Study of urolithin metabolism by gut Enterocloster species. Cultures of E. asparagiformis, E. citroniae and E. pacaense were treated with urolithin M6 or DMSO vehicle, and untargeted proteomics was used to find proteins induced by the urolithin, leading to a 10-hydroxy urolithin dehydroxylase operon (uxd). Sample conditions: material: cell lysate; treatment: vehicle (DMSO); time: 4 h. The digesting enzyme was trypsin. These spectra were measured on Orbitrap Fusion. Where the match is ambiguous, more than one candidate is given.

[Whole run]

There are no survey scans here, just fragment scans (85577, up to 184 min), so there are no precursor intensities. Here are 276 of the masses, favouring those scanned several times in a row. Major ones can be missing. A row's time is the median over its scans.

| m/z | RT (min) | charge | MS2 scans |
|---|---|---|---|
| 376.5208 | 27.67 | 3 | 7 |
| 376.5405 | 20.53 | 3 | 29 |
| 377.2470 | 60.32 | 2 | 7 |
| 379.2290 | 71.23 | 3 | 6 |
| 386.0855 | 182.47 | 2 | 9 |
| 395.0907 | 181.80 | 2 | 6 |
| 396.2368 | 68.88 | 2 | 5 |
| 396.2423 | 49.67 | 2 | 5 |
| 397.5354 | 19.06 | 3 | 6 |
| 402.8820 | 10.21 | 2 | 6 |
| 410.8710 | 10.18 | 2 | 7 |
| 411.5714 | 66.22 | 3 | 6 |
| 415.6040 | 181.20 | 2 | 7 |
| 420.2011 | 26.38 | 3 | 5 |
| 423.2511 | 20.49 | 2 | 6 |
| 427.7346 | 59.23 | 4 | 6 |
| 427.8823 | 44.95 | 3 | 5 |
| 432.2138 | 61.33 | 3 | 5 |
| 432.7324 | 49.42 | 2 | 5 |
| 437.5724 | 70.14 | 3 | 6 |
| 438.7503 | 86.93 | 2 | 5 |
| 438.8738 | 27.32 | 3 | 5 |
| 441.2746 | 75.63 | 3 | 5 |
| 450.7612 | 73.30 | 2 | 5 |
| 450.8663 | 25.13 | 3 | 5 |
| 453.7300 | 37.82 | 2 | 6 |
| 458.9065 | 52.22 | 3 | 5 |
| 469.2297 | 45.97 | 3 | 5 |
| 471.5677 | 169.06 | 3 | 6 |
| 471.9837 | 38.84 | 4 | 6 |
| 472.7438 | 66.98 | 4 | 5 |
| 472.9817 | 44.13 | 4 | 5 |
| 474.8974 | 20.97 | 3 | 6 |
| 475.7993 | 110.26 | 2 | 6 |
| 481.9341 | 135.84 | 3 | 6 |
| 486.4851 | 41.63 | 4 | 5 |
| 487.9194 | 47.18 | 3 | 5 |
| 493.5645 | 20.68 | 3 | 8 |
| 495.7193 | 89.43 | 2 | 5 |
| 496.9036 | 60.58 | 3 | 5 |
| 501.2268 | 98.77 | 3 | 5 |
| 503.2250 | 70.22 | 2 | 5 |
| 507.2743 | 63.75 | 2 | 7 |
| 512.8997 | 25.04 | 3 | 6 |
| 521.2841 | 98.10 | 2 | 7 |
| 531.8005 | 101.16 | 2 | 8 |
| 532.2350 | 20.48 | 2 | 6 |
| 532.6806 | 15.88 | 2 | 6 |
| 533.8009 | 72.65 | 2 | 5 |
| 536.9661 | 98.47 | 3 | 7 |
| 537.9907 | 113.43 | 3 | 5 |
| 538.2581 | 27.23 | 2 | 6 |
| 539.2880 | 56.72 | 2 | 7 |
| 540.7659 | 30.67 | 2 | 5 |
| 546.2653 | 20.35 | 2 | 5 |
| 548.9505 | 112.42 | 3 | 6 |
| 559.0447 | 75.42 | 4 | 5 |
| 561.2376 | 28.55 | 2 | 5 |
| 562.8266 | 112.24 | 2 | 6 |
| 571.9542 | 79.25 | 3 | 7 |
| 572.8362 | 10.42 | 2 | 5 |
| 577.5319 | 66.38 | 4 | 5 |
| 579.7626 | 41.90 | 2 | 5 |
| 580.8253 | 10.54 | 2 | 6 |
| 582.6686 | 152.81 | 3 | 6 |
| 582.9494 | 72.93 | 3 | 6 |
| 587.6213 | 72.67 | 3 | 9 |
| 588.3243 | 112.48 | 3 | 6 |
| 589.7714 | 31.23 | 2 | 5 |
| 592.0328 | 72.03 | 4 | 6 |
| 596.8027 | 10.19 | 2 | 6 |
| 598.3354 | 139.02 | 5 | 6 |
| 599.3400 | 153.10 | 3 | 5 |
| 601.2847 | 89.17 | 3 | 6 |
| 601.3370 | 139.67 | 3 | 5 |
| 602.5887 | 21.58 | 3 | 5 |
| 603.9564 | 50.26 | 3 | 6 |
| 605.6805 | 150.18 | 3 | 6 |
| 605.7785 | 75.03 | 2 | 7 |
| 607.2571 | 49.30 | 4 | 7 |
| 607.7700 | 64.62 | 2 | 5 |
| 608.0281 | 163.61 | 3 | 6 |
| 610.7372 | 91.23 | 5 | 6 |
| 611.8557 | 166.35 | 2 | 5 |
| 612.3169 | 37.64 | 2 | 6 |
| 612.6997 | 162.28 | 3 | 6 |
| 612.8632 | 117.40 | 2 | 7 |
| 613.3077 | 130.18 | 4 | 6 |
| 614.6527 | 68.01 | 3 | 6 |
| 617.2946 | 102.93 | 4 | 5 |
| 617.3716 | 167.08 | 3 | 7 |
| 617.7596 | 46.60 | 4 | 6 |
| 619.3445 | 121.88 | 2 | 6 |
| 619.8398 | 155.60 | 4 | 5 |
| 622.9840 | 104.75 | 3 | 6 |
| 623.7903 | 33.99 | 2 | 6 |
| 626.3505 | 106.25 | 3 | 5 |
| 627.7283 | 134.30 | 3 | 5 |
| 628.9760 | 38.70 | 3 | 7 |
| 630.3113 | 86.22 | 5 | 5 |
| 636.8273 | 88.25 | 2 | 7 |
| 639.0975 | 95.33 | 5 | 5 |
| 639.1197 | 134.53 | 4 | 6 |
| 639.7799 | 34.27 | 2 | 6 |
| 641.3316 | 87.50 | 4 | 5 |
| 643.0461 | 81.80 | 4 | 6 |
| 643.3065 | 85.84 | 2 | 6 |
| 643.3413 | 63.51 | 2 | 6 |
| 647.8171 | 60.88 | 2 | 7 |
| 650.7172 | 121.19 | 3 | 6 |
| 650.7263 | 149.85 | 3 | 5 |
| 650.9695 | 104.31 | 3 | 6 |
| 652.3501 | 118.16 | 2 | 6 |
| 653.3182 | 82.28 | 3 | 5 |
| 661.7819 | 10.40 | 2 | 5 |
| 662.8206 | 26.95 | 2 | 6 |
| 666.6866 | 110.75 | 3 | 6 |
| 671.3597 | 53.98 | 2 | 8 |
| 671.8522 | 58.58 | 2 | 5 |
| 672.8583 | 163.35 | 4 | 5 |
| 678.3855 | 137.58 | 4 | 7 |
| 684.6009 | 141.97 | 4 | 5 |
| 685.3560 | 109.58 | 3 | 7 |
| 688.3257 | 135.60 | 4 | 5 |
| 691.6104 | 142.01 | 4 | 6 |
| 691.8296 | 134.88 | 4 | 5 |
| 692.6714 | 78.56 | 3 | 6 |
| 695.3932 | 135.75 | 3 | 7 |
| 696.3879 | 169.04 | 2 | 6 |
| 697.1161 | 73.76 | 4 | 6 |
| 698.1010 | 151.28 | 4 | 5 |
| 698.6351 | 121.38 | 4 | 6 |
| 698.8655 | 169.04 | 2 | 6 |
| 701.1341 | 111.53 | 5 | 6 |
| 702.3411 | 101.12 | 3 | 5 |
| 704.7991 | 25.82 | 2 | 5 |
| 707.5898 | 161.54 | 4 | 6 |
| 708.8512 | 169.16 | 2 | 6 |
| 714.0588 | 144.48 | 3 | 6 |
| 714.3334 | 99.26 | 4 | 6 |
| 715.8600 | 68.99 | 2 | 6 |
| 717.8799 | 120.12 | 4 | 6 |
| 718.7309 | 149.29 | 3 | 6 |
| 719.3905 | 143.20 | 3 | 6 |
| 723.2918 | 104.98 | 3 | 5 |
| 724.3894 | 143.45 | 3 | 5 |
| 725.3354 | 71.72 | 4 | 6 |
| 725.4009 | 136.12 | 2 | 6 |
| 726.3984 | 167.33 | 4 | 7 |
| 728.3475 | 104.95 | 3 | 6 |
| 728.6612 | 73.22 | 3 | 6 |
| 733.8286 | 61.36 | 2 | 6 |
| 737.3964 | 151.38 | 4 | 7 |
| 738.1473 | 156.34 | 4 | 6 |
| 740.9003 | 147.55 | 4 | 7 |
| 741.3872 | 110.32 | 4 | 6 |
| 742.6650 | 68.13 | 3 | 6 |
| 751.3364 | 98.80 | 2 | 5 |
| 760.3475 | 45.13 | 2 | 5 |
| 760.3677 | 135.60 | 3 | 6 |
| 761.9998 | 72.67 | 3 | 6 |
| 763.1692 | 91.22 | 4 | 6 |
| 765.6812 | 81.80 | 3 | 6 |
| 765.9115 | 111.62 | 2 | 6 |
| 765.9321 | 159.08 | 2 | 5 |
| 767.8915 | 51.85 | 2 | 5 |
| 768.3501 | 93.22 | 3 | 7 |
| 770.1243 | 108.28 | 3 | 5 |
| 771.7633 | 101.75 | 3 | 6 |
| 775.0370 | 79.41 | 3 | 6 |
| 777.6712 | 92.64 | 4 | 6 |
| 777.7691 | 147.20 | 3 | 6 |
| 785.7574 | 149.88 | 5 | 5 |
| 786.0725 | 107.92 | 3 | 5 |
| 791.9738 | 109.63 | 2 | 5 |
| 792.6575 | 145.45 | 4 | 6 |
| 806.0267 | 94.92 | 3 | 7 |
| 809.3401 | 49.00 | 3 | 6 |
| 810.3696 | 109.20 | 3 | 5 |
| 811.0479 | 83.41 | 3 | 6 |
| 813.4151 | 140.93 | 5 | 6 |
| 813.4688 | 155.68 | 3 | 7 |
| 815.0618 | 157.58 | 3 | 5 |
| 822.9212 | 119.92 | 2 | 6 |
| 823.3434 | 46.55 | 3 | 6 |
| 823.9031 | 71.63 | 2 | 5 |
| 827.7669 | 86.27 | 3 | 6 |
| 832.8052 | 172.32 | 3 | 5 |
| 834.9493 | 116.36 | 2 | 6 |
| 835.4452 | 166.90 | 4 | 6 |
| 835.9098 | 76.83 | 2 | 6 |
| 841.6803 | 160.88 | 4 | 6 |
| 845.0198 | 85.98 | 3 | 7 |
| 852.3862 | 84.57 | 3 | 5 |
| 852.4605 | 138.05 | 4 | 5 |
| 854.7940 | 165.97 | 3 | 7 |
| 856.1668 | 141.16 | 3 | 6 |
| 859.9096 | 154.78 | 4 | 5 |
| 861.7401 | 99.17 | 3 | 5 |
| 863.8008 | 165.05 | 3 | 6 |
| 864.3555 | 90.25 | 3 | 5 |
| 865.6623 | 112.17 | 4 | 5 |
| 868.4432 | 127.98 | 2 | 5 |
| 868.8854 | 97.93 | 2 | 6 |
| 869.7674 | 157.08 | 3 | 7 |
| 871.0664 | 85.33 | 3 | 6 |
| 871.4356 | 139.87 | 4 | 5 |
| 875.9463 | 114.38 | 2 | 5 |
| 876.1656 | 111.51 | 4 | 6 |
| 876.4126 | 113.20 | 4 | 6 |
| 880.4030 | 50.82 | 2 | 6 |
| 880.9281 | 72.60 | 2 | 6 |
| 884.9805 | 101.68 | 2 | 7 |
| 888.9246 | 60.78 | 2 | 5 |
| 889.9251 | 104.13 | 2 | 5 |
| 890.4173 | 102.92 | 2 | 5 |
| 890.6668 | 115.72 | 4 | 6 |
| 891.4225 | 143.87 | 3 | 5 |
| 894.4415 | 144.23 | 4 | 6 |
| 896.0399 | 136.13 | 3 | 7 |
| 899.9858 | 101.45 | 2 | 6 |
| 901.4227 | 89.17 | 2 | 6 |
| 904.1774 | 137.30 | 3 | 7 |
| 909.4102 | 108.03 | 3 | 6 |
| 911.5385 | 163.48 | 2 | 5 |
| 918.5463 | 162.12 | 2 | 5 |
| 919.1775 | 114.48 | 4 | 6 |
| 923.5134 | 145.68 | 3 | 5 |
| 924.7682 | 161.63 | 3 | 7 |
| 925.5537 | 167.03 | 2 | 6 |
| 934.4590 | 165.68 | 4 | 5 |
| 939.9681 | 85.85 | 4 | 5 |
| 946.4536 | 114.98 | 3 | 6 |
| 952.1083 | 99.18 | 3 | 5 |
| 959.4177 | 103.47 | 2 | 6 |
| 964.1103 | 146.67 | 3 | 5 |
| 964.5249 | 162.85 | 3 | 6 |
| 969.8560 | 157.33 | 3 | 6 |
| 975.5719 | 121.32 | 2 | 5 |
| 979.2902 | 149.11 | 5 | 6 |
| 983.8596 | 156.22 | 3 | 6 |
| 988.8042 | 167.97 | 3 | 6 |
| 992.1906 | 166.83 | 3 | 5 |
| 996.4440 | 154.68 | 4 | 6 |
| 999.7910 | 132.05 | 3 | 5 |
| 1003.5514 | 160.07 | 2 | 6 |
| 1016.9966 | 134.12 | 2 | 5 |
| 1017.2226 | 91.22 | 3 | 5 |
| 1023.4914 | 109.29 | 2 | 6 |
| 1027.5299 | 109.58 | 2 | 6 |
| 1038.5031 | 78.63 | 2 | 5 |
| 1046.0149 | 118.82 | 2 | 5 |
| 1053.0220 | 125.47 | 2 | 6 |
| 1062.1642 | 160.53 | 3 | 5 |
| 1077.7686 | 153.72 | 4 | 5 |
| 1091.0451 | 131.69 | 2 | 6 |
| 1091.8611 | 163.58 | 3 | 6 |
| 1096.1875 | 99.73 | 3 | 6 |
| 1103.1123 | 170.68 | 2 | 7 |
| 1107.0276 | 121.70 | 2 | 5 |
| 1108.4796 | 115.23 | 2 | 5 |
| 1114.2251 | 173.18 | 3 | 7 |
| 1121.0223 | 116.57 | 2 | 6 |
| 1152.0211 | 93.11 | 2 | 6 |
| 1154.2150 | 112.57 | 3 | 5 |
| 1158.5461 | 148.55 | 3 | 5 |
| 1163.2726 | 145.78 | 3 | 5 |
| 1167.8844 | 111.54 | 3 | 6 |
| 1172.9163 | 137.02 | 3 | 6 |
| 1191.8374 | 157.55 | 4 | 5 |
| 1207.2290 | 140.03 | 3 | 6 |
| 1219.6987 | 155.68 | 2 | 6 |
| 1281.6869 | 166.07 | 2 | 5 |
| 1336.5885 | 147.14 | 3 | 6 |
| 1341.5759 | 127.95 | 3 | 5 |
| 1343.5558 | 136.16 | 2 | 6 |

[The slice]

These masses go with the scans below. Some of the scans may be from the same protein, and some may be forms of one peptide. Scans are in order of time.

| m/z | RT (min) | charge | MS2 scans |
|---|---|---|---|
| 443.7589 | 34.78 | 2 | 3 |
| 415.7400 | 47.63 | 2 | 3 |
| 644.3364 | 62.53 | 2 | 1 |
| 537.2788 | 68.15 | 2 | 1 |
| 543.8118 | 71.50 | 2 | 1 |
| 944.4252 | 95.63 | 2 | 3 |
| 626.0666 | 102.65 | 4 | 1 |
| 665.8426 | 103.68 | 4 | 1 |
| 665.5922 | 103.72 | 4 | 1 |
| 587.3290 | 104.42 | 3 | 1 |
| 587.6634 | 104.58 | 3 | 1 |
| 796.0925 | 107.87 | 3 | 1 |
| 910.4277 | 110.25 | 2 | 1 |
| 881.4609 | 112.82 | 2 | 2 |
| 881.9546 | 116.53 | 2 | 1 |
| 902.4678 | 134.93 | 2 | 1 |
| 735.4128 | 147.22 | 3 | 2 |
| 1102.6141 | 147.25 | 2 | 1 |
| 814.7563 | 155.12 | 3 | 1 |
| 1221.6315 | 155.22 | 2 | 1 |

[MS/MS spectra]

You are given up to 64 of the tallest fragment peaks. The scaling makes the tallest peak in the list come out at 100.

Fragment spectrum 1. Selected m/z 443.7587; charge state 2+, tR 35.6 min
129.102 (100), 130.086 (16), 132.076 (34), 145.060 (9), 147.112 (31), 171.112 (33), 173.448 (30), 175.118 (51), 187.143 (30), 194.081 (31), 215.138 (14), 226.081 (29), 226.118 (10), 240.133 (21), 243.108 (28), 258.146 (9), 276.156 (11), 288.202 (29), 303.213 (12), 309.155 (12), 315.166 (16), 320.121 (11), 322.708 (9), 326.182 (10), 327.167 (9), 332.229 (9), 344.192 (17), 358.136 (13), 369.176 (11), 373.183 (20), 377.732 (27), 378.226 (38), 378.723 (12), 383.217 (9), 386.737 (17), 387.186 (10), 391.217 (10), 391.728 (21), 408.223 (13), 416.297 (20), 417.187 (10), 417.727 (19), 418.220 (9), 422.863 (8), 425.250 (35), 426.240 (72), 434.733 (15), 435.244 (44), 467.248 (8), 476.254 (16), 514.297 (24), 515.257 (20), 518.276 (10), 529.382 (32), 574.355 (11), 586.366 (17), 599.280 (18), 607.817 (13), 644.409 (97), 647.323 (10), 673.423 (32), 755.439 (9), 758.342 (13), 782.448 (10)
Sequence: NQDLLKR
ID confidence: 99%
Competing matches: none close
Protein: a variant or close relative of ribose-phosphate diphosphokinase (WMQ36_28245, A0ABV1DES3, Enterocloster hominis)
Peak annotations:
175.118	y1
226.081	b2-NH3
243.108	b2
303.213	y2
322.708	y5(2+)
358.136	b3
377.732	y6-H2O(2+)
378.226	y6-NH3(2+)
386.737	y6(2+)
416.297	y3
435.244	prec-NH3(2+)
529.382	y4
644.409	y5
755.439	y6-NH3

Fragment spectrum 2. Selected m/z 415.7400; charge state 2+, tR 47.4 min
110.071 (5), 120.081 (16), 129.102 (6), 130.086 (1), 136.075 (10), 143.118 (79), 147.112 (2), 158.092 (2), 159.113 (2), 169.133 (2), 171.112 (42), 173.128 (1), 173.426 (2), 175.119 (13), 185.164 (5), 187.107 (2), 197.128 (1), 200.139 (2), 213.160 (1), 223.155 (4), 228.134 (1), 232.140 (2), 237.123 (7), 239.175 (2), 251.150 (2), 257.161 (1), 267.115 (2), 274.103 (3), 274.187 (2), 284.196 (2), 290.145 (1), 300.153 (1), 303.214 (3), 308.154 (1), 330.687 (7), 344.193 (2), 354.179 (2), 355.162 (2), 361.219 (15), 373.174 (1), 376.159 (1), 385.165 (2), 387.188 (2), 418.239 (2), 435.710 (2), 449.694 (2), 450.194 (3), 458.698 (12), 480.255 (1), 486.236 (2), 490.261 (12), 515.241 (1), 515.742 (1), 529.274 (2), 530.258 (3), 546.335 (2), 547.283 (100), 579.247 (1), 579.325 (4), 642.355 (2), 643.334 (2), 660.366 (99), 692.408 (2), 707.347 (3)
Sequence: AVIGESVR
ID confidence: 99%
Competing matches: none close
Protein: ribose-phosphate diphosphokinase (WMQ36_28245, A0ABV1DES3, Enterocloster hominis)
Peak annotations:
143.118	a2
158.092	y1-NH3
159.113	int. SV-CO
171.112	b2
175.119	y1
185.164	int. VI-CO
187.107	int. SV
213.160	int. VI
237.123	y4-NH3(2+)
257.161	y2-NH3
274.103	int. GES
274.187	y2
284.196	b3
300.153	int. IGE
330.687	y6(2+)
344.193	y3-NH3
361.219	y3
373.174	int. GESV
387.188	int. IGES
490.261	y4
529.274	y5-H2O
530.258	y5-NH3
547.283	y5
642.355	y6-H2O
643.334	y6-NH3
660.366	y6

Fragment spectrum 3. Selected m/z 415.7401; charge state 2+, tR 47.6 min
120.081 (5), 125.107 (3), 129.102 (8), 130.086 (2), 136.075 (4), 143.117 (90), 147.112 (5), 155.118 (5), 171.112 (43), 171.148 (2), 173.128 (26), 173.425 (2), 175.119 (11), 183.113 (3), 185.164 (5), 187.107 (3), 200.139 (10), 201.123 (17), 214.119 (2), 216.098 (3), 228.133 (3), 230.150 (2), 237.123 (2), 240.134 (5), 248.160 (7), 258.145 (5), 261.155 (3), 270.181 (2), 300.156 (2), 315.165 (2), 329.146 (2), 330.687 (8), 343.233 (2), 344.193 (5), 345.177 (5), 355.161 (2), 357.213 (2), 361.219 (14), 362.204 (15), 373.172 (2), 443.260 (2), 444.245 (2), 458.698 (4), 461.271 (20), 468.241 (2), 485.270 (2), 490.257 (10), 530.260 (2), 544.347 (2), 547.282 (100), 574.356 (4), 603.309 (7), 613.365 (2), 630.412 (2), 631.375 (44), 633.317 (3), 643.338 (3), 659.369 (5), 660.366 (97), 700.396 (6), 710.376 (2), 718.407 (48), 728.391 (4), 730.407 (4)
Same precursor as scan 2 and at about the same time. Shared peaks include that scan's b2, y1, y3, y4, y5, y6 and y6(2+).
Sequence: AVIGESVR
ID confidence: 99%
Competing matches: none close
Protein: ribose-phosphate diphosphokinase (WMQ36_28245, A0ABV1DES3, Enterocloster hominis)
Peak annotations:
143.117	a2
171.112	b2
175.119	y1
187.107	int. SV
237.123	y4-NH3(2+)
270.181	int. VIG
300.156	int. IGE
330.687	y6(2+)
344.193	y3-NH3
361.219	y3
373.172	int. GESV
490.257	y4
530.260	y5-NH3
547.282	y5
643.338	y6-NH3
660.366	y6
Probable co-eluting peptide: LSGIVNTK (2+), giving y1 147.112, b2 201.123, y2 248.160, b3 258.145, y3 362.204, y4 461.271, y5 574.356, y6 631.375, y7 718.407

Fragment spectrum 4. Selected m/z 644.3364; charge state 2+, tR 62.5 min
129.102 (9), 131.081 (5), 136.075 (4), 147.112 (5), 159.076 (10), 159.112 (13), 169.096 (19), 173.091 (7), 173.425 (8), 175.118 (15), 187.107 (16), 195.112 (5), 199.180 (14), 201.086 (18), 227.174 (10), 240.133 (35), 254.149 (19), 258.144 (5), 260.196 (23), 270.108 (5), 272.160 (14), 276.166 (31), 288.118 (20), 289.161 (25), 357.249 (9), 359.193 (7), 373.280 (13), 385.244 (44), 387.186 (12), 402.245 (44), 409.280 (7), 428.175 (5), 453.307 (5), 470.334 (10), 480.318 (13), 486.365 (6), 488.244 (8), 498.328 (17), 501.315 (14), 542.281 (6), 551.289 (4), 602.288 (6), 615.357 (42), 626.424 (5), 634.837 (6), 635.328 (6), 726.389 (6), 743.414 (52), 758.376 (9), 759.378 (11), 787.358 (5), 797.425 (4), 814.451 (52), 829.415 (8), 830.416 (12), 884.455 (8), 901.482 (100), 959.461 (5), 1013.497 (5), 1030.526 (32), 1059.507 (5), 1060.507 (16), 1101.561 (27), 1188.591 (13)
Sequence: VSAESAQNVLNR
ID confidence: 99%
Competing matches: none close
Protein: Efflux transporter, RND family, MFP subunit (CLOSTASPAR_06228, C0DAC5, [Clostridium] asparagiforme)
Peak annotations:
131.081	int. SA-CO
159.076	int. SA
159.112	a2
169.096	b2-H2O
173.091	int. AE-CO
175.118	y1
187.107	b2
201.086	int. AE
240.133	b3-H2O
258.144	b3
270.108	int. SAE-H2O
288.118	int. SAE
289.161	y2
359.193	a4
387.186	b4
402.245	y3
501.315	y4
542.281	y10-H2O(2+)
551.289	y10(2+)
615.357	y5
635.328	prec-H2O(2+)
726.389	y6-NH3
743.414	y6
787.358	b8
797.425	y7-NH3
814.451	y7
884.455	y8-NH3
901.482	y8
1013.497	y9-NH3
1030.526	y9
1101.561	y10
1188.591	y11
Probable co-eluting peptide: ILTEAGVNPDTR (2+), giving b2 227.174, y2 276.166, y4 488.244, y5 602.288, y7 758.376, y8 829.415, y10 1059.507

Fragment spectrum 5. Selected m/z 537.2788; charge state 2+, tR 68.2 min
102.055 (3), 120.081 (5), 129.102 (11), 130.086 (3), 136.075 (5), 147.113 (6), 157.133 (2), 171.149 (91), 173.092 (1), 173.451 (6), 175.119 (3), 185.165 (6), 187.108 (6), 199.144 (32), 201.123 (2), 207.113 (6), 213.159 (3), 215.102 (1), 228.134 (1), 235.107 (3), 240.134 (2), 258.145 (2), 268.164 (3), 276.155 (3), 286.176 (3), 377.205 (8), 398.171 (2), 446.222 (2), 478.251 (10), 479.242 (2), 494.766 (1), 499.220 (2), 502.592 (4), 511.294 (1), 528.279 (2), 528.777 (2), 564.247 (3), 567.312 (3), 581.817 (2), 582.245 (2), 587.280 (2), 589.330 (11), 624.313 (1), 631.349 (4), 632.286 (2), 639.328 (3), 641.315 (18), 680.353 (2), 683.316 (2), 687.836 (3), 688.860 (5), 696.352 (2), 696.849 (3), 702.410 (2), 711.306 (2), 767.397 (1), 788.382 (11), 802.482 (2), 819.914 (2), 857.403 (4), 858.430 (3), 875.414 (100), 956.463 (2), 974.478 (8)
Sequence: VVSFYTTEK
ID confidence: 99%
Competing matches: none close
Protein: Efflux transporter, RND family, MFP subunit (CLOSTASPAR_06228, C0DAC5, [Clostridium] asparagiforme)
Peak annotations:
102.055	immonium E
120.081	immonium F
129.102	y1-H2O
130.086	y1-NH3
136.075	immonium Y
147.113	y1
171.149	a2
187.108	int. VS
199.144	b2
207.113	int. SF-CO
235.107	int. SF
258.145	y2-H2O
268.164	b3-H2O
276.155	y2
286.176	b3
377.205	y3
398.171	int. SFY
478.251	y4
499.220	int. SFYT
528.279	prec-H2O(2+)
528.777	prec-H2O(2+)+i
641.315	y5
788.382	y6
857.403	y7-H2O
875.414	y7
974.478	y8

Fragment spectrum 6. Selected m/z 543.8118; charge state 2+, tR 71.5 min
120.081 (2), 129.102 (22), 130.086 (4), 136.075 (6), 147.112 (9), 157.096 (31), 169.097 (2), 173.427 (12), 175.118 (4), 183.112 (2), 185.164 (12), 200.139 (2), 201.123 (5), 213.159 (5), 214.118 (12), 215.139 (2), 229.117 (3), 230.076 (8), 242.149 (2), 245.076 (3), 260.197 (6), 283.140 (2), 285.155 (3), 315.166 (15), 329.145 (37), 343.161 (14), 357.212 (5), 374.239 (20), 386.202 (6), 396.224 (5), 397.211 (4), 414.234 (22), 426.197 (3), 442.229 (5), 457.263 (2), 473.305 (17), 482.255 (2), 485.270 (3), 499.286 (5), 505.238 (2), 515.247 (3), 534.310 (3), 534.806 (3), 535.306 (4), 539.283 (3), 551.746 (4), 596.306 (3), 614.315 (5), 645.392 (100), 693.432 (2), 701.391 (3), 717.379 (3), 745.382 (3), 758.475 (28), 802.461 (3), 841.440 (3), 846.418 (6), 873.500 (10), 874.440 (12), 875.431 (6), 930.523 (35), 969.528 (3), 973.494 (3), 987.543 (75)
Sequence: VGGDITAVNIK
ID confidence: 99%
Competing matches: none close
Protein: Efflux transporter, RND family, MFP subunit (CLOSTASPAR_06228, C0DAC5, [Clostridium] asparagiforme)
Peak annotations:
129.102	a2
130.086	y1-NH3
147.112	y1
157.096	b2
201.123	int. DI-CO
214.118	b3
215.139	int. IT
229.117	int. DI
230.076	int. GGD
260.197	y2
285.155	int. AVN
329.145	b4
343.161	int. GGDI
357.212	y3-NH3
374.239	y3
386.202	int. TAVN
414.234	a5
442.229	b5
473.305	y4
485.270	y10-H2O(2+)
534.806	prec-H2O(2+)
535.306	prec-H2O(2+)+i
596.306	b7-H2O
614.315	b7
645.392	y6
758.475	y7
873.500	y8
930.523	y9
969.528	y10-H2O
987.543	y10

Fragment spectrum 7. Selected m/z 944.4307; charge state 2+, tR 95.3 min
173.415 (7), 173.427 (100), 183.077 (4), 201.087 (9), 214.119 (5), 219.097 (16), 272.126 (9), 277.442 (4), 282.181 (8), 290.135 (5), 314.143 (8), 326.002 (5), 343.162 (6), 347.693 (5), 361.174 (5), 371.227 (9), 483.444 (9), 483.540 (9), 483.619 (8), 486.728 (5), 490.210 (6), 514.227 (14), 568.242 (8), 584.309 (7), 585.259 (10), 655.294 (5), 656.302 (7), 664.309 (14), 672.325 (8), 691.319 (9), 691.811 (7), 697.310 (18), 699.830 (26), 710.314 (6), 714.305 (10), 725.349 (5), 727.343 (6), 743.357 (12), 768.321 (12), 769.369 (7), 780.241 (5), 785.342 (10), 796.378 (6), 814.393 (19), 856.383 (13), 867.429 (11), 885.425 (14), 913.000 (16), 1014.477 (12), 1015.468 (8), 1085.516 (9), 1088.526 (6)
Sequence: VSLADGEAAAEANQAEAAAE
ID confidence: 99%
Competing matches: none close
Protein: Efflux transporter, RND family, MFP subunit (CLOSTASPAR_06228, C0DAC5, [Clostridium] asparagiforme)
Peak annotations:
201.087	y2-H2O
214.119	int. AAA
219.097	y2
272.126	y3-H2O
282.181	b3-H2O
290.135	y3
343.162	y4-H2O
361.174	y4
371.227	b4
490.210	y5
672.325	b7
725.349	b8-H2O
743.357	b8
785.342	y8-H2O
796.378	b9-H2O
814.393	b9
856.383	y9-H2O
867.429	b10-H2O
885.425	b10
1014.477	b11
1085.516	b12

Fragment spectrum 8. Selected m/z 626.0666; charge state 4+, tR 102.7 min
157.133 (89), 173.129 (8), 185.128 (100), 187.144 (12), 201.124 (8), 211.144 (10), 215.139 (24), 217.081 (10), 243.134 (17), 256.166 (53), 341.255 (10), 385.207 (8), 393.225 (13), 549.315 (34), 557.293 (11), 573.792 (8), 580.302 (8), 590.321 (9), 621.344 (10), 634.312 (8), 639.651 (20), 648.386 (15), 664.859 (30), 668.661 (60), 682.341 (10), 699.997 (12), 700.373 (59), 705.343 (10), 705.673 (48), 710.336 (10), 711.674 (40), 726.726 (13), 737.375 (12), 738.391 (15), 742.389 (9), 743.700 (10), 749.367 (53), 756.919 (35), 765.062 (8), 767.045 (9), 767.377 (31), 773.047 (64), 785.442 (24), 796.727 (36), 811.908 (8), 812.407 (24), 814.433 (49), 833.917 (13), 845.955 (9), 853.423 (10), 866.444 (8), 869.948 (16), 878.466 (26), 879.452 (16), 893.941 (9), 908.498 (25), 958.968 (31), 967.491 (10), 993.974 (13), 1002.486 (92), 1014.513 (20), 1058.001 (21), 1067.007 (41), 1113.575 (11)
Sequence: IAALESC[+58.0055]QDLASKVNDHVVQFR
ID confidence: 90%
Competing matches: none close
Protein: ribose-phosphate diphosphokinase (WMQ36_28245, A0ABV1DES3, Enterocloster hominis)
Peak annotations:
157.133	a2
185.128	b2
215.139	int. LE-CO
217.081	int. ES
243.134	int. LE
256.166	b3
385.207	int. AALE
393.225	y6(2+)
549.315	y4
557.293	y9(2+)
621.344	y10(2+)
639.651	y16(3+)
648.386	y5
664.859	y11(2+)
668.661	y17(3+)
700.373	y12(2+)
711.674	y18(3+)
749.367	y19(3+)
756.919	y13(2+)
773.047	y20(3+)
785.442	y6
796.727	y21(3+)
814.433	y14(2+)
869.948	y15-NH3(2+)
878.466	y15(2+)
958.968	y16(2+)
993.974	y17-NH3(2+)
1002.486	y17(2+)
1014.513	y8
1058.001	y18-H2O(2+)
1067.007	y18(2+)
1113.575	y9

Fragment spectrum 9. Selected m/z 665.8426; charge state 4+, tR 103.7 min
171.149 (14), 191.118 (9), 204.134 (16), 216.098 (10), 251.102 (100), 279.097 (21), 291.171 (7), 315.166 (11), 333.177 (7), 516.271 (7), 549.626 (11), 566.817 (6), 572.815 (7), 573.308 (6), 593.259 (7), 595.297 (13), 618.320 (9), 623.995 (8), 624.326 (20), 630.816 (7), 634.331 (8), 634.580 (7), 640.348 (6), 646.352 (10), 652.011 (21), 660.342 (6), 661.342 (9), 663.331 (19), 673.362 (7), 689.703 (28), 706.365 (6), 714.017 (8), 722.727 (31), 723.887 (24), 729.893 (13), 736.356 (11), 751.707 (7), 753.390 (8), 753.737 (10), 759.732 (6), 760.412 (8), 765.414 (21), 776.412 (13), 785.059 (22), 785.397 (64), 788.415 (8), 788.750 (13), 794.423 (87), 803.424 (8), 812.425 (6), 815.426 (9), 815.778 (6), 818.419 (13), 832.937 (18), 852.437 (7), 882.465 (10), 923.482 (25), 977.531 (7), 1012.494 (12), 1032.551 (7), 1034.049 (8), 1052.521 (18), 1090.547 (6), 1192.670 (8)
Sequence: DYSQVIGGRNPIVAHEFLGSSVEGK isolated at M+1
ID confidence: 99%
Competing matches: none close
Protein: ribose-phosphate diphosphokinase (WMQ36_28245, A0ABV1DES3, Enterocloster hominis)
Peak annotations:
204.134	y2
216.098	int. SQ
251.102	a2
279.097	b2
315.166	y3-H2O
333.177	y3
593.259	b5
595.297	y11(2+)
630.816	y12(2+)
652.011	y19(3+)
661.342	prec-NH3(4+)
663.331	y7
689.703	y20(3+)
722.727	y21(3+)
765.414	y22(3+)
776.412	y8
794.423	y23(3+)
923.482	y9
1034.049	y20(2+)
1052.521	y10

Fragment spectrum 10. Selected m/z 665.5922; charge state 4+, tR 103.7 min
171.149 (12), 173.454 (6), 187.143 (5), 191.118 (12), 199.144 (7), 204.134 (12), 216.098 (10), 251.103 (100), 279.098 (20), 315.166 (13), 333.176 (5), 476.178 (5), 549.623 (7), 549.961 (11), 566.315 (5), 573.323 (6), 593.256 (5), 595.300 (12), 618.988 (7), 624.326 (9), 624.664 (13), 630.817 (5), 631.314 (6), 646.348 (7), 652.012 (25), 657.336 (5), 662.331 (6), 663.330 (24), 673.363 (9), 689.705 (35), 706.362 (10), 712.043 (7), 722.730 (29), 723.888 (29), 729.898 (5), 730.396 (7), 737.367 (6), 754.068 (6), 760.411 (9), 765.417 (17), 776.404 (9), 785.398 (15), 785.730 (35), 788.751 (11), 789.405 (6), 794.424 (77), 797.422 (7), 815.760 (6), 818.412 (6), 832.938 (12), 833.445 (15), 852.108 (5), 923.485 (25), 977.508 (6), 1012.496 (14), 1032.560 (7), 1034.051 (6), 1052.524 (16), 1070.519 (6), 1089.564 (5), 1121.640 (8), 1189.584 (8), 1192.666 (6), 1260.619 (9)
Sequence: DYSQVIGGRNPIVAHEFLGSSVEGK
ID confidence: 99%
Competing matches: none close
Protein: ribose-phosphate diphosphokinase (WMQ36_28245, A0ABV1DES3, Enterocloster hominis)
Peak annotations:
204.134	y2
216.098	int. SQ
251.103	a2
279.098	b2
315.166	y3-H2O
333.176	y3
476.178	b4-H2O
593.256	b5
595.300	y11(2+)
630.817	y12(2+)
631.314	y12(2+)+i
652.012	y19(3+)
663.330	y7
689.705	y20(3+)
722.730	y21(3+)
765.417	y22(3+)
776.404	y8
794.424	y23(3+)
923.485	y9
977.508	y19(2+)
1034.051	y20(2+)
1052.524	y10
1189.584	y11
1260.619	y12

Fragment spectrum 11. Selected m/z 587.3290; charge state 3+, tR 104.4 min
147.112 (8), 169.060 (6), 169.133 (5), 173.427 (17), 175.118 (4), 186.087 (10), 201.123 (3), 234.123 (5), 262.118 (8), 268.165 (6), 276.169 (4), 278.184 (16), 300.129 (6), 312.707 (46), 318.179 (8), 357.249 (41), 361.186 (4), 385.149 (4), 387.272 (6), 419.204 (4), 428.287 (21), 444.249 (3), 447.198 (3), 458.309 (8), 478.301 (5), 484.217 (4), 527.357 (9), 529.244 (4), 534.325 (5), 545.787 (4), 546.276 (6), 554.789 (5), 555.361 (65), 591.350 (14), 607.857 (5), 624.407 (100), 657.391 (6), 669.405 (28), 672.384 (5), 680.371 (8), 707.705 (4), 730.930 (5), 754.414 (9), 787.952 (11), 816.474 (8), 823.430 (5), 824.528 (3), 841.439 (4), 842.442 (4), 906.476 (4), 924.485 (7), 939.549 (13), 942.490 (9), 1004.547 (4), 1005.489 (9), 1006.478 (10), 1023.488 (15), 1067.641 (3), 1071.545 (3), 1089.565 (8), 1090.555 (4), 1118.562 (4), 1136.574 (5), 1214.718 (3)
Sequence: ANNFVFKDSLPVAPLK
ID confidence: 99%
Competing matches: none close
Protein: ribose-phosphate diphosphokinase (WMQ36_28245, A0ABV1DES3, Enterocloster hominis)
Peak annotations:
147.112	y1
169.060	b2-NH3
186.087	b2
201.123	int. SL
234.123	int. NF-CO
262.118	int. NF
268.165	int. PVA
276.169	int. FK
300.129	b3
312.707	y6(2+)
357.249	y3
361.186	int. NFV
419.204	a4
428.287	y4
447.198	b4
478.301	int. PVAPL
527.357	y5
529.244	b5-NH3
534.325	y10(2+)
607.857	y11(2+)
624.407	y6
657.391	y12(2+)
730.930	y13(2+)
787.952	y14(2+)
824.528	y8
939.549	y9
1005.489	b9-H2O
1023.488	b9
1067.641	y10
1118.562	b10-H2O
1136.574	b10
1214.718	y11
Probable co-eluting peptide: KVSYLYSTFNPAVLR (3+), giving y1 175.118, y3 387.272, y4 458.309, y5 555.361, b5 591.350, y6 669.405, b6 754.414, y7 816.474, b7 841.439, b8 942.490, y9 1004.547, b9 1089.565

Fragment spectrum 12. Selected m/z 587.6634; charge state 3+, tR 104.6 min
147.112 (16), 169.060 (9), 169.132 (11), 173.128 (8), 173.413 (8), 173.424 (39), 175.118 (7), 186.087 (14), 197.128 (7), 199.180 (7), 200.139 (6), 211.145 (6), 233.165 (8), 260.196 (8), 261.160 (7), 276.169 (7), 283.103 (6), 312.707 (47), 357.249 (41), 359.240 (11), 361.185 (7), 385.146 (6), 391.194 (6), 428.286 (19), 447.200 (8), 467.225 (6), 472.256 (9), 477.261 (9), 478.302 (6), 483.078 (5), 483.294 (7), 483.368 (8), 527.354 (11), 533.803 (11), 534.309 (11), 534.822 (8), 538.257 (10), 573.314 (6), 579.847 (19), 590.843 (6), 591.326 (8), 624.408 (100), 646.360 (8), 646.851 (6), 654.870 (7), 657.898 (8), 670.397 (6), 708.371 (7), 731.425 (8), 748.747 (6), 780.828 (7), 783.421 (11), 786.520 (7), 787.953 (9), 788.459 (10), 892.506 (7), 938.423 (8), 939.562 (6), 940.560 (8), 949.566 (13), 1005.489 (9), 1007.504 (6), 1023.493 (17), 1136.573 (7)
Sequence: ANNFVFKDSLPVAPLK isolated at M+1
ID confidence: 99%
Competing matches: none close
Protein: ribose-phosphate diphosphokinase (WMQ36_28245, A0ABV1DES3, Enterocloster hominis)
Peak annotations:
147.112	y1
169.060	b2-NH3
169.132	int. PV-CO
186.087	b2
197.128	int. PV
211.145	int. LP
260.196	y2
276.169	int. FK
283.103	b3-NH3
312.707	y6(2+)
357.249	y3
361.185	int. NFV
391.194	int. FKD
428.286	y4
447.200	b4
478.302	int. PVAPL
527.354	y5
624.408	y6
787.953	y14(2+)
788.459	y14(2+)+i
1023.493	b9
1136.573	b10

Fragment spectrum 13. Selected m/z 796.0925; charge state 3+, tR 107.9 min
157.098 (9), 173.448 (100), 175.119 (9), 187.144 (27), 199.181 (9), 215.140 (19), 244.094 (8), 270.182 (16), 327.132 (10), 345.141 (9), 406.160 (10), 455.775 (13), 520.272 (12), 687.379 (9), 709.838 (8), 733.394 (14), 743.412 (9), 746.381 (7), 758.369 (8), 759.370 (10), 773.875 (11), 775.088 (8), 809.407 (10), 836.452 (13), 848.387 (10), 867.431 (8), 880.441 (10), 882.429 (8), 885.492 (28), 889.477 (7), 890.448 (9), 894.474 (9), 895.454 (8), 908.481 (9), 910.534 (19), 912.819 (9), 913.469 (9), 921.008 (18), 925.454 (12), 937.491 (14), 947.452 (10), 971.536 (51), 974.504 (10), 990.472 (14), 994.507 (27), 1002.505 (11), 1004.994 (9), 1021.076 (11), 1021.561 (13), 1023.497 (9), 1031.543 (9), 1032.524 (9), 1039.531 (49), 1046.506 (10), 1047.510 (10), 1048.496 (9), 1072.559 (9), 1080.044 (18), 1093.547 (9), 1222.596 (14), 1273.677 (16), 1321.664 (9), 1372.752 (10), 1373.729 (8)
Sequence: AGDTVTAGQVLVEIDTKQVDAVR isolated at M+1
ID confidence: 99%
Competing matches: none close
Protein: Efflux transporter, RND family, MFP subunit (CLOSTASPAR_06228, C0DAC5, [Clostridium] asparagiforme)
Peak annotations:
175.119	y1
244.094	b3
327.132	b4-H2O
345.141	b4
687.379	y6
743.412	y13(2+)
882.429	b10-H2O
885.492	y16(2+)
921.008	y17(2+)
971.536	y18(2+)
1021.076	y19(2+)
1031.543	y9
1273.677	y11
1372.752	y12

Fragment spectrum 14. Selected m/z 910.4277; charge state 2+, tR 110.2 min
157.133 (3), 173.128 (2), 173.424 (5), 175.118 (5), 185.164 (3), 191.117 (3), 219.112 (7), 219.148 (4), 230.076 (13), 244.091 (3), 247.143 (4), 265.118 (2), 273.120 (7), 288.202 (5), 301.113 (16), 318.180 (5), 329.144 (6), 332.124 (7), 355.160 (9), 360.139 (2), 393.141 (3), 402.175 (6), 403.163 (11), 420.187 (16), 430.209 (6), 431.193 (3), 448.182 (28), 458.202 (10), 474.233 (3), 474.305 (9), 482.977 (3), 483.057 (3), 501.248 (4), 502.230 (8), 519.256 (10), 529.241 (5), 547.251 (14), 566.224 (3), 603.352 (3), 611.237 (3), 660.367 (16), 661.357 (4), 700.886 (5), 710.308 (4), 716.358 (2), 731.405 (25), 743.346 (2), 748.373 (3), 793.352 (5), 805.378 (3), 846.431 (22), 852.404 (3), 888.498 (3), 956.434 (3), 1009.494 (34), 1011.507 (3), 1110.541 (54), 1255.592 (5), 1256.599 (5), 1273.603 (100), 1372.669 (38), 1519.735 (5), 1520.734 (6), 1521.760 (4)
Sequence: GGDAFVYTYDAGESVIR
ID confidence: 99%
Competing matches: none close
Protein: Efflux transporter, RND family, MFP subunit (CLOSTASPAR_06228, C0DAC5, [Clostridium] asparagiforme)
Peak annotations:
175.118	y1
191.117	int. AF-CO
219.112	int. AF
219.148	int. FV-CO
230.076	b3
244.091	int. GDA
247.143	int. FV
265.118	int. YT
273.120	a4
288.202	y2
301.113	b4
318.180	int. AFV
420.187	a5
448.182	b5
474.305	y4
519.256	a6
529.241	b6-H2O
547.251	b6
603.352	y5
660.367	y6
710.308	b7
731.405	y7
793.352	b8-H2O
846.431	y8
1009.494	y9
1110.541	y10
1255.592	y11-H2O
1256.599	y11-H2O+i
1273.603	y11
1372.669	y12
1519.735	y13
1520.734	y13+i

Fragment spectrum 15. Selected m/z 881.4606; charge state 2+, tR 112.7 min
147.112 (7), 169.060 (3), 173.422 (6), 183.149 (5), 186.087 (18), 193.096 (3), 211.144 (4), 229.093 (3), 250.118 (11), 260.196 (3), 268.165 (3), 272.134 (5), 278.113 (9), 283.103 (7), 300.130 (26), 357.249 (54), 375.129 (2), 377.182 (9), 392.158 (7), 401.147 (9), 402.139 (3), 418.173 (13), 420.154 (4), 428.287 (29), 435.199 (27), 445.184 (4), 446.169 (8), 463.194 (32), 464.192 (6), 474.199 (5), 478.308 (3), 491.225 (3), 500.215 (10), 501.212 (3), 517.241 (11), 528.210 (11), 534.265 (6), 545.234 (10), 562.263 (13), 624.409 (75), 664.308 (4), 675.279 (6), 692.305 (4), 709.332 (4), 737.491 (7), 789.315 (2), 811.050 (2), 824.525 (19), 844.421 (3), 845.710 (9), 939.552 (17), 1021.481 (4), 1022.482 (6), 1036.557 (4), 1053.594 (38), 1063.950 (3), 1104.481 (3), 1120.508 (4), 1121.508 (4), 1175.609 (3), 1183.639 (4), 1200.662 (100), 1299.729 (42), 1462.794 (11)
Sequence: ANNYVFNDSLPVAPLK
ID confidence: 99%
Competing matches: none close
Protein: a variant or close relative of ribose-phosphate diphosphokinase (WMQ36_28245, A0ABV1DES3, Enterocloster hominis)
Peak annotations:
147.112	y1
169.060	b2-NH3
183.149	int. LP-CO
186.087	b2
211.144	int. LP
229.093	int. NN
250.118	int. NY-CO
260.196	y2
268.165	int. PVA
272.134	a3
278.113	int. NY
283.103	b3-NH3
300.130	b3
357.249	y3
377.182	int. NYV
392.158	int. NNY
428.287	y4
435.199	a4
445.184	b4-H2O
446.169	b4-NH3
463.194	b4
491.225	int. NNYV
534.265	a5
545.234	b5-NH3
562.263	b5
624.409	y6
692.305	b6-NH3
709.332	b6
737.491	y7
824.525	y8
939.552	y9
1053.594	y10
1120.508	b10-H2O
1121.508	b10-H2O+i
1183.639	y11-NH3
1200.662	y11
1299.729	y12
1462.794	y13

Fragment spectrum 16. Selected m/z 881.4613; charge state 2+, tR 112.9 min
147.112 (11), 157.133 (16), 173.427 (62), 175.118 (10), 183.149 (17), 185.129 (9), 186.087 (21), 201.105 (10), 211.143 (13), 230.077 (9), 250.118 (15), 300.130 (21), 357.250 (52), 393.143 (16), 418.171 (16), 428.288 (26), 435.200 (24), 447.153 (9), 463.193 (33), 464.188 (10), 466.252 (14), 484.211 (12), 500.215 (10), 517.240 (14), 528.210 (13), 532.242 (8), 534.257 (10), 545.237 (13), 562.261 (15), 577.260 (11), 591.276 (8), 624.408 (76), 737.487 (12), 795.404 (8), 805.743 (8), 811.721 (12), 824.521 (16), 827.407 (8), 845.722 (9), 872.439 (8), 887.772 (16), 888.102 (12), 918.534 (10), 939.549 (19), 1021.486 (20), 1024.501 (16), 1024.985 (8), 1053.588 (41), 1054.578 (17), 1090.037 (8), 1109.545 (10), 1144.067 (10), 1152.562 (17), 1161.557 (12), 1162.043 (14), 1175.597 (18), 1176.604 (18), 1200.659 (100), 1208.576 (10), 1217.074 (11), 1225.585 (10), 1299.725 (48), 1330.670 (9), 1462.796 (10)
The same precursor as scan 15 and at about the same time. The peaks in common include scan 15's y6, y7, y8, y9, y10, y11, y12 and y13.
Sequence: ANNYVFNDSLPVAPLK
ID confidence: 99%
Competing matches: none close
Protein: a variant or close relative of ribose-phosphate diphosphokinase (WMQ36_28245, A0ABV1DES3, Enterocloster hominis)
Peak annotations:
147.112	y1
183.149	int. LP-CO
186.087	b2
211.143	int. LP
230.077	int. ND
300.130	b3
357.250	y3
428.288	y4
435.200	a4
463.193	b4
545.237	b5-NH3
562.261	b5
624.408	y6
737.487	y7
824.521	y8
939.549	y9
1053.588	y10
1200.659	y11
1299.725	y12
1462.796	y13

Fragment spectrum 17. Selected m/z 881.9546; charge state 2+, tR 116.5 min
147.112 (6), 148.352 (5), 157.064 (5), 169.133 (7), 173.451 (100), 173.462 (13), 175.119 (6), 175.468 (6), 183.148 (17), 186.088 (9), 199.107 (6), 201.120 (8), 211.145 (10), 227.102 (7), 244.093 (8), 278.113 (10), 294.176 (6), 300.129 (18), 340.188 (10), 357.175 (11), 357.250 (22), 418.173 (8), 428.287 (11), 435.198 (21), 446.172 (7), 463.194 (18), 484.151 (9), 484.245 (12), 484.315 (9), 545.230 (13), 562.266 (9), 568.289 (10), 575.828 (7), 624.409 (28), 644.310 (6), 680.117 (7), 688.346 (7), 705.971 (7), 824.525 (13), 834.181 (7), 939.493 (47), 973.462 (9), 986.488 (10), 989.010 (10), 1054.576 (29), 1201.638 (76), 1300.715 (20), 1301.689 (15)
Compared with scan 16, this peptide measures about 0.99 Da heavier. Recurring here: scan 16's b3, b4, b5, y1, y3, y4, y6 and y8. Shifted by that mass: that scan's y10 to 1054.576, y11 to 1201.638, y12 to 1300.715.
Sequence: ANNYVFN[Deamidated]DSLPVAPLK
ID confidence: 95%
Competing matches: none close
Protein: a variant or close relative of ribose-phosphate diphosphokinase (WMQ36_28245, A0ABV1DES3, Enterocloster hominis)
Peak annotations:
147.112	y1
186.088	b2
300.129	b3
357.250	y3
428.287	y4
435.198	a4
446.172	b4-NH3
463.194	b4
545.230	b5-NH3
562.266	b5
624.409	y6
824.525	y8
1054.576	y10
1201.638	y11
1300.715	y12

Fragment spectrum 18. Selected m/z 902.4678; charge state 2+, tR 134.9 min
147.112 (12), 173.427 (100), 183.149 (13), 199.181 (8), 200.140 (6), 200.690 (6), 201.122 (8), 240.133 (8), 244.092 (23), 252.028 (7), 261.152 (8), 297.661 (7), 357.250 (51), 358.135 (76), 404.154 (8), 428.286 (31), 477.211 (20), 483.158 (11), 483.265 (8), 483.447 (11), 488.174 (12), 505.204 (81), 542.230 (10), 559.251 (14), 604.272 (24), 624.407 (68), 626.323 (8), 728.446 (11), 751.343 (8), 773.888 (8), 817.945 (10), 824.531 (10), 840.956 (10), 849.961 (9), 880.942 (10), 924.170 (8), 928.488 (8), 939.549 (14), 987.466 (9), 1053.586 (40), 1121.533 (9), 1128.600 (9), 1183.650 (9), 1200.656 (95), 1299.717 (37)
Relative to scan 16, the neutral mass is about 42.01 Da heavier. The peaks in common include that scan's y3, y4, y6, y8, y9, y10, y11 and y12. Shifted by that mass: scan 16's b4 to 505.204, b5 to 604.272.
Sequence: [Acetyl]-ANNYVFNDSLPVAPLK
ID confidence: 99%
Competing matches: none close
Protein: a variant or close relative of ribose-phosphate diphosphokinase (WMQ36_28245, A0ABV1DES3, Enterocloster hominis)
Peak annotations:
147.112	y1
201.122	int. SL
357.250	y3
428.286	y4
477.211	a4
488.174	b4-NH3
505.204	b4
604.272	b5
624.407	y6
751.343	b6
824.531	y8
939.549	y9
1053.586	y10
1183.650	y11-NH3
1200.656	y11
1299.717	y12

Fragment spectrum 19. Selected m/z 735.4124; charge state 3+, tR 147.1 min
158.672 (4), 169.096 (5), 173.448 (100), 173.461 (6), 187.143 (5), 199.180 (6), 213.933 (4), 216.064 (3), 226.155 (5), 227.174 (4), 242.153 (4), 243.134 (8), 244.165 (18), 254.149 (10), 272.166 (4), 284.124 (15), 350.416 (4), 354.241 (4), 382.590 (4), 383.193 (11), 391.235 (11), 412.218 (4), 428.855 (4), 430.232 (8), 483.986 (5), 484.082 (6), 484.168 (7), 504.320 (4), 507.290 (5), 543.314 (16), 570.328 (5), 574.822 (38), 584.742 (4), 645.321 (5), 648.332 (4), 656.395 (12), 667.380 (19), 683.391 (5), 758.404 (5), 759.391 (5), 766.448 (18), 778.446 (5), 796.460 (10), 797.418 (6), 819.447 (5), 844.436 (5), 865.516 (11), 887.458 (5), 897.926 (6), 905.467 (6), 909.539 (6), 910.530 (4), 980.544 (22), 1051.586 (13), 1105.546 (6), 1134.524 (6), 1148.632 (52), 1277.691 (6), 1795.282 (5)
Sequence: LSTQLIGTIEPADVVYIFPK
ID confidence: 99%
Competing matches: none close
Protein: Efflux transporter, RND family, MFP subunit (CLOSTASPAR_06228, C0DAC5, [Clostridium] asparagiforme)
Peak annotations:
169.096	int. PA
199.180	int. LI-CO
226.155	y2-H2O
227.174	int. LI
243.134	int. IE
244.165	y2
284.124	int. PAD
383.193	int. PADV
391.235	y3
412.218	b4-H2O
430.232	b4
504.320	y4
543.314	b5
574.822	y10(2+)
645.321	int. PADVVY
656.395	b6
667.380	y5
766.448	y6
796.460	b8-H2O
865.516	y7
909.539	b9-H2O
910.530	b9-NH3
980.544	y8
1051.586	y9
1148.632	y10
1277.691	y11

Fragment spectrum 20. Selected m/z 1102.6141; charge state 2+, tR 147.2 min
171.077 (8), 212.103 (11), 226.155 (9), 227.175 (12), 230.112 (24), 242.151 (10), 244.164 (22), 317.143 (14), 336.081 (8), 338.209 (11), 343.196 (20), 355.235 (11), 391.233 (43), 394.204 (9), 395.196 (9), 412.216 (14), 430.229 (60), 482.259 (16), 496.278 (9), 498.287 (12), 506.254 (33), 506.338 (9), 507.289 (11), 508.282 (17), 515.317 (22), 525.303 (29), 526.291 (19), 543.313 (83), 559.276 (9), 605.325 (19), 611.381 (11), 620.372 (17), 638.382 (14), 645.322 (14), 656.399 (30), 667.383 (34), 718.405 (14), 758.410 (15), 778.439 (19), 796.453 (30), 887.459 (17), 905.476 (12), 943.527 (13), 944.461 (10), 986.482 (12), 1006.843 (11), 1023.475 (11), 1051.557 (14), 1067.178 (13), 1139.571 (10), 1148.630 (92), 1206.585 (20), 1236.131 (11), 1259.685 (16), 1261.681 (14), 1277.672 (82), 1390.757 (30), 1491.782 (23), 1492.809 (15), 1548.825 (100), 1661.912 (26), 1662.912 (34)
The same neutral mass as scan 19, in a different charge state and at about the same time. Shared peaks include scan 19's b4, b5, b6, y2, y3, y5, y10 and y11.
Sequence: LSTQLIGTIEPADVVYIFPK
ID confidence: 99%
Competing matches: none close
Protein: Efflux transporter, RND family, MFP subunit (CLOSTASPAR_06228, C0DAC5, [Clostridium] asparagiforme)
Peak annotations:
212.103	int. TQ-H2O
226.155	y2-H2O
227.175	int. LI
230.112	int. TQ
242.151	int. QL
244.164	y2
317.143	int. STQ
343.196	int. TQL
355.235	int. QLI
391.233	y3
412.216	b4-H2O
430.229	b4
482.259	int. PADVV
515.317	a5
525.303	b5-H2O
526.291	b5-NH3
543.313	b5
638.382	b6-H2O
645.322	int. PADVVY
656.399	b6
667.383	y5
796.453	b8-H2O
1148.630	y10
1277.672	y11
1390.757	y12
1548.825	y14
1661.912	y15
1662.912	y15+i

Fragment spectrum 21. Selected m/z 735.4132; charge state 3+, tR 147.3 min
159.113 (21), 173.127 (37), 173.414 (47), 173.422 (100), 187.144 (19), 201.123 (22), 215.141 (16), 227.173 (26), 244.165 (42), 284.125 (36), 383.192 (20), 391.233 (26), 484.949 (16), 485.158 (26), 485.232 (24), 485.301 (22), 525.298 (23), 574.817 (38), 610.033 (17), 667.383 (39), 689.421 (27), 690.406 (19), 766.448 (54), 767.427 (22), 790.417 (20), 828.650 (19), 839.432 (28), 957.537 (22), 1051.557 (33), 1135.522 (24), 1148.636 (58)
The same precursor as scan 19 and at about the same time. Shared peaks include that scan's y2, y3, y5, y6, y10 and y10(2+).
Sequence: LSTQLIGTIEPADVVYIFPK
ID confidence: 90%
Competing matches: none close
Protein: Efflux transporter, RND family, MFP subunit (CLOSTASPAR_06228, C0DAC5, [Clostridium] asparagiforme)
Peak annotations:
173.127	a2
201.123	b2
244.165	y2
284.125	int. PAD
383.192	int. PADV
391.233	y3
525.298	b5-H2O
574.817	y10(2+)
667.383	y5
766.448	y6
1148.636	y10

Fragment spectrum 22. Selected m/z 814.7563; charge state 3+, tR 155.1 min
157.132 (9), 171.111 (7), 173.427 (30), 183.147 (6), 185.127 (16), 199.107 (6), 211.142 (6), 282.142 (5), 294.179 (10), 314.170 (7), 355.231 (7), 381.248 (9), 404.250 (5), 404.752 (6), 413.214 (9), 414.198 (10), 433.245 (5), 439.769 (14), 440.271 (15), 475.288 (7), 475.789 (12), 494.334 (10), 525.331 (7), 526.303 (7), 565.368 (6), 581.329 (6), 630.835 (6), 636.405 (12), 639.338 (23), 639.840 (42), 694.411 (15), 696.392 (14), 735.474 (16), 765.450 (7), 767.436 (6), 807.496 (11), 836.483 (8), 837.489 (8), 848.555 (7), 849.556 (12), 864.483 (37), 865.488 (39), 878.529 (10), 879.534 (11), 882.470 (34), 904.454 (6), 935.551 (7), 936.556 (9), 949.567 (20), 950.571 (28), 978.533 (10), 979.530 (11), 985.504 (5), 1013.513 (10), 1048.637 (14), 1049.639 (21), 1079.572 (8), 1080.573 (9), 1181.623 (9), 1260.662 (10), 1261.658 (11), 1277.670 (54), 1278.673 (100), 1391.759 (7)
Sequence: VQNAIPLIGFDNFMPTYQFVK
ID confidence: 60%
Competing matches: none close
Protein: ribose-phosphate diphosphokinase (WMQ36_28245, A0ABV1DES3, Enterocloster hominis), if the peptide is right
Peak annotations:
413.214	b4
526.303	b5
882.470	y7
1013.513	y8
Probable co-eluting peptide: IAEPIGLIAAVIPTTNPTSTAIFK (3+), giving b2 185.127, y2 294.179, b3 314.170, b6 581.329, b7 694.411, b8 807.496, y8 864.483, b9 878.529, b10 949.567, b11 1048.637, y10 1079.572, y12 1277.670

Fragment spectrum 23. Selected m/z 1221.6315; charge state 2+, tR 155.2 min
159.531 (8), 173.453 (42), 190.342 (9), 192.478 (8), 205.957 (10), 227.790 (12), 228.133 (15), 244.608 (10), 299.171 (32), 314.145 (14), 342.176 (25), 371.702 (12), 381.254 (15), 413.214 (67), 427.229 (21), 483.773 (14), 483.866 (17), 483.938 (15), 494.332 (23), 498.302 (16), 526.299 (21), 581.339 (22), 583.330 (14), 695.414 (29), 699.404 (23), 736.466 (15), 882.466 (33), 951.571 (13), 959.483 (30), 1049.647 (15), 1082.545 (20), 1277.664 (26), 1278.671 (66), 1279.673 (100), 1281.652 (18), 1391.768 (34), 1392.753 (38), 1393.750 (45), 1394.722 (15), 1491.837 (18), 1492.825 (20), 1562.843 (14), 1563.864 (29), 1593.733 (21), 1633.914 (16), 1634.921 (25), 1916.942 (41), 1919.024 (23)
Sequence: VQNAIPLIGFDNFMPTYQFVK
ID confidence: 90%
Competing matches: none close
Protein: ribose-phosphate diphosphokinase (WMQ36_28245, A0ABV1DES3, Enterocloster hominis)
Peak annotations:
228.133	b2
342.176	b3
413.214	b4
498.302	a5
526.299	b5
882.466	y7
1593.733	y13
1916.942	y16

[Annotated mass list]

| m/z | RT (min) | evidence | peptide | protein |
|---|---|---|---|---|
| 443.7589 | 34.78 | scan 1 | NQDLLKR | a variant or close relative of ribose-phosphate diphosphokinase (A0ABV1DES3) |
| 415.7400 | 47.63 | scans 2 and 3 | AVIGESVR | ribose-phosphate diphosphokinase (A0ABV1DES3) |
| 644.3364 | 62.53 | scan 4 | VSAESAQNVLNR | Efflux transporter, RND family, MFP subunit (C0DAC5) |
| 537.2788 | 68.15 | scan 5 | VVSFYTTEK | Efflux transporter, RND family, MFP subunit (C0DAC5) |
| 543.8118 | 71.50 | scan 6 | VGGDITAVNIK | Efflux transporter, RND family, MFP subunit (C0DAC5) |
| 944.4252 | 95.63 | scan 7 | VSLADGEAAAEANQAEAAAE | Efflux transporter, RND family, MFP subunit (C0DAC5) |
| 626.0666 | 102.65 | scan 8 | IAALESC[+58.0055]QDLASKVNDHVVQFR | ribose-phosphate diphosphokinase (A0ABV1DES3) |
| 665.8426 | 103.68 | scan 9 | DYSQVIGGRNPIVAHEFLGSSVEGK isolated at M+1 | ribose-phosphate diphosphokinase (A0ABV1DES3) |
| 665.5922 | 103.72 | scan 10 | DYSQVIGGRNPIVAHEFLGSSVEGK | ribose-phosphate diphosphokinase (A0ABV1DES3) |
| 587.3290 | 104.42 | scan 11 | ANNFVFKDSLPVAPLK | ribose-phosphate diphosphokinase (A0ABV1DES3) |
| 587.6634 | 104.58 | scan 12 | ANNFVFKDSLPVAPLK isolated at M+1 | ribose-phosphate diphosphokinase (A0ABV1DES3) |
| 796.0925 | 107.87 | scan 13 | AGDTVTAGQVLVEIDTKQVDAVR isolated at M+1 | Efflux transporter, RND family, MFP subunit (C0DAC5) |
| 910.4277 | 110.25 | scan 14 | GGDAFVYTYDAGESVIR | Efflux transporter, RND family, MFP subunit (C0DAC5) |
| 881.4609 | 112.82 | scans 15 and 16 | ANNYVFNDSLPVAPLK | a variant or close relative of ribose-phosphate diphosphokinase (A0ABV1DES3) |
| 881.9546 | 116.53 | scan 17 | ANNYVFN[Deamidated]DSLPVAPLK | a variant or close relative of ribose-phosphate diphosphokinase (A0ABV1DES3) |
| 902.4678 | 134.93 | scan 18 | [Acetyl]-ANNYVFNDSLPVAPLK | a variant or close relative of ribose-phosphate diphosphokinase (A0ABV1DES3) |
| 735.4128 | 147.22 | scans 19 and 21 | LSTQLIGTIEPADVVYIFPK | Efflux transporter, RND family, MFP subunit (C0DAC5) |
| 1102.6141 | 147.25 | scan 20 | LSTQLIGTIEPADVVYIFPK | Efflux transporter, RND family, MFP subunit (C0DAC5) |
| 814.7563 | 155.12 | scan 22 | VQNAIPLIGFDNFMPTYQFVK (uncertain) | ribose-phosphate diphosphokinase (A0ABV1DES3), if the peptide is right |
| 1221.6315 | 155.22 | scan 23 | VQNAIPLIGFDNFMPTYQFVK | ribose-phosphate diphosphokinase (A0ABV1DES3) |

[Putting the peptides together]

- Scans 1, 2, 3, 8, 9, 10, 11, 12, 15, 16, 17, 18 and 23: 7 peptides of ribose-phosphate diphosphokinase (WMQ36_28245, A0ABV1DES3, Enterocloster hominis) or of its close relatives. Scan 22 may belong here too.
- Scans 4, 5, 6, 7, 13, 14, 19, 20 and 21: 7 peptides of Efflux transporter, RND family, MFP subunit (CLOSTASPAR_06228, C0DAC5, [Clostridium] asparagiforme). These scans cover residues 52-105, 113-124, 204-212, 292-308 and 348-367 of its 367 residues.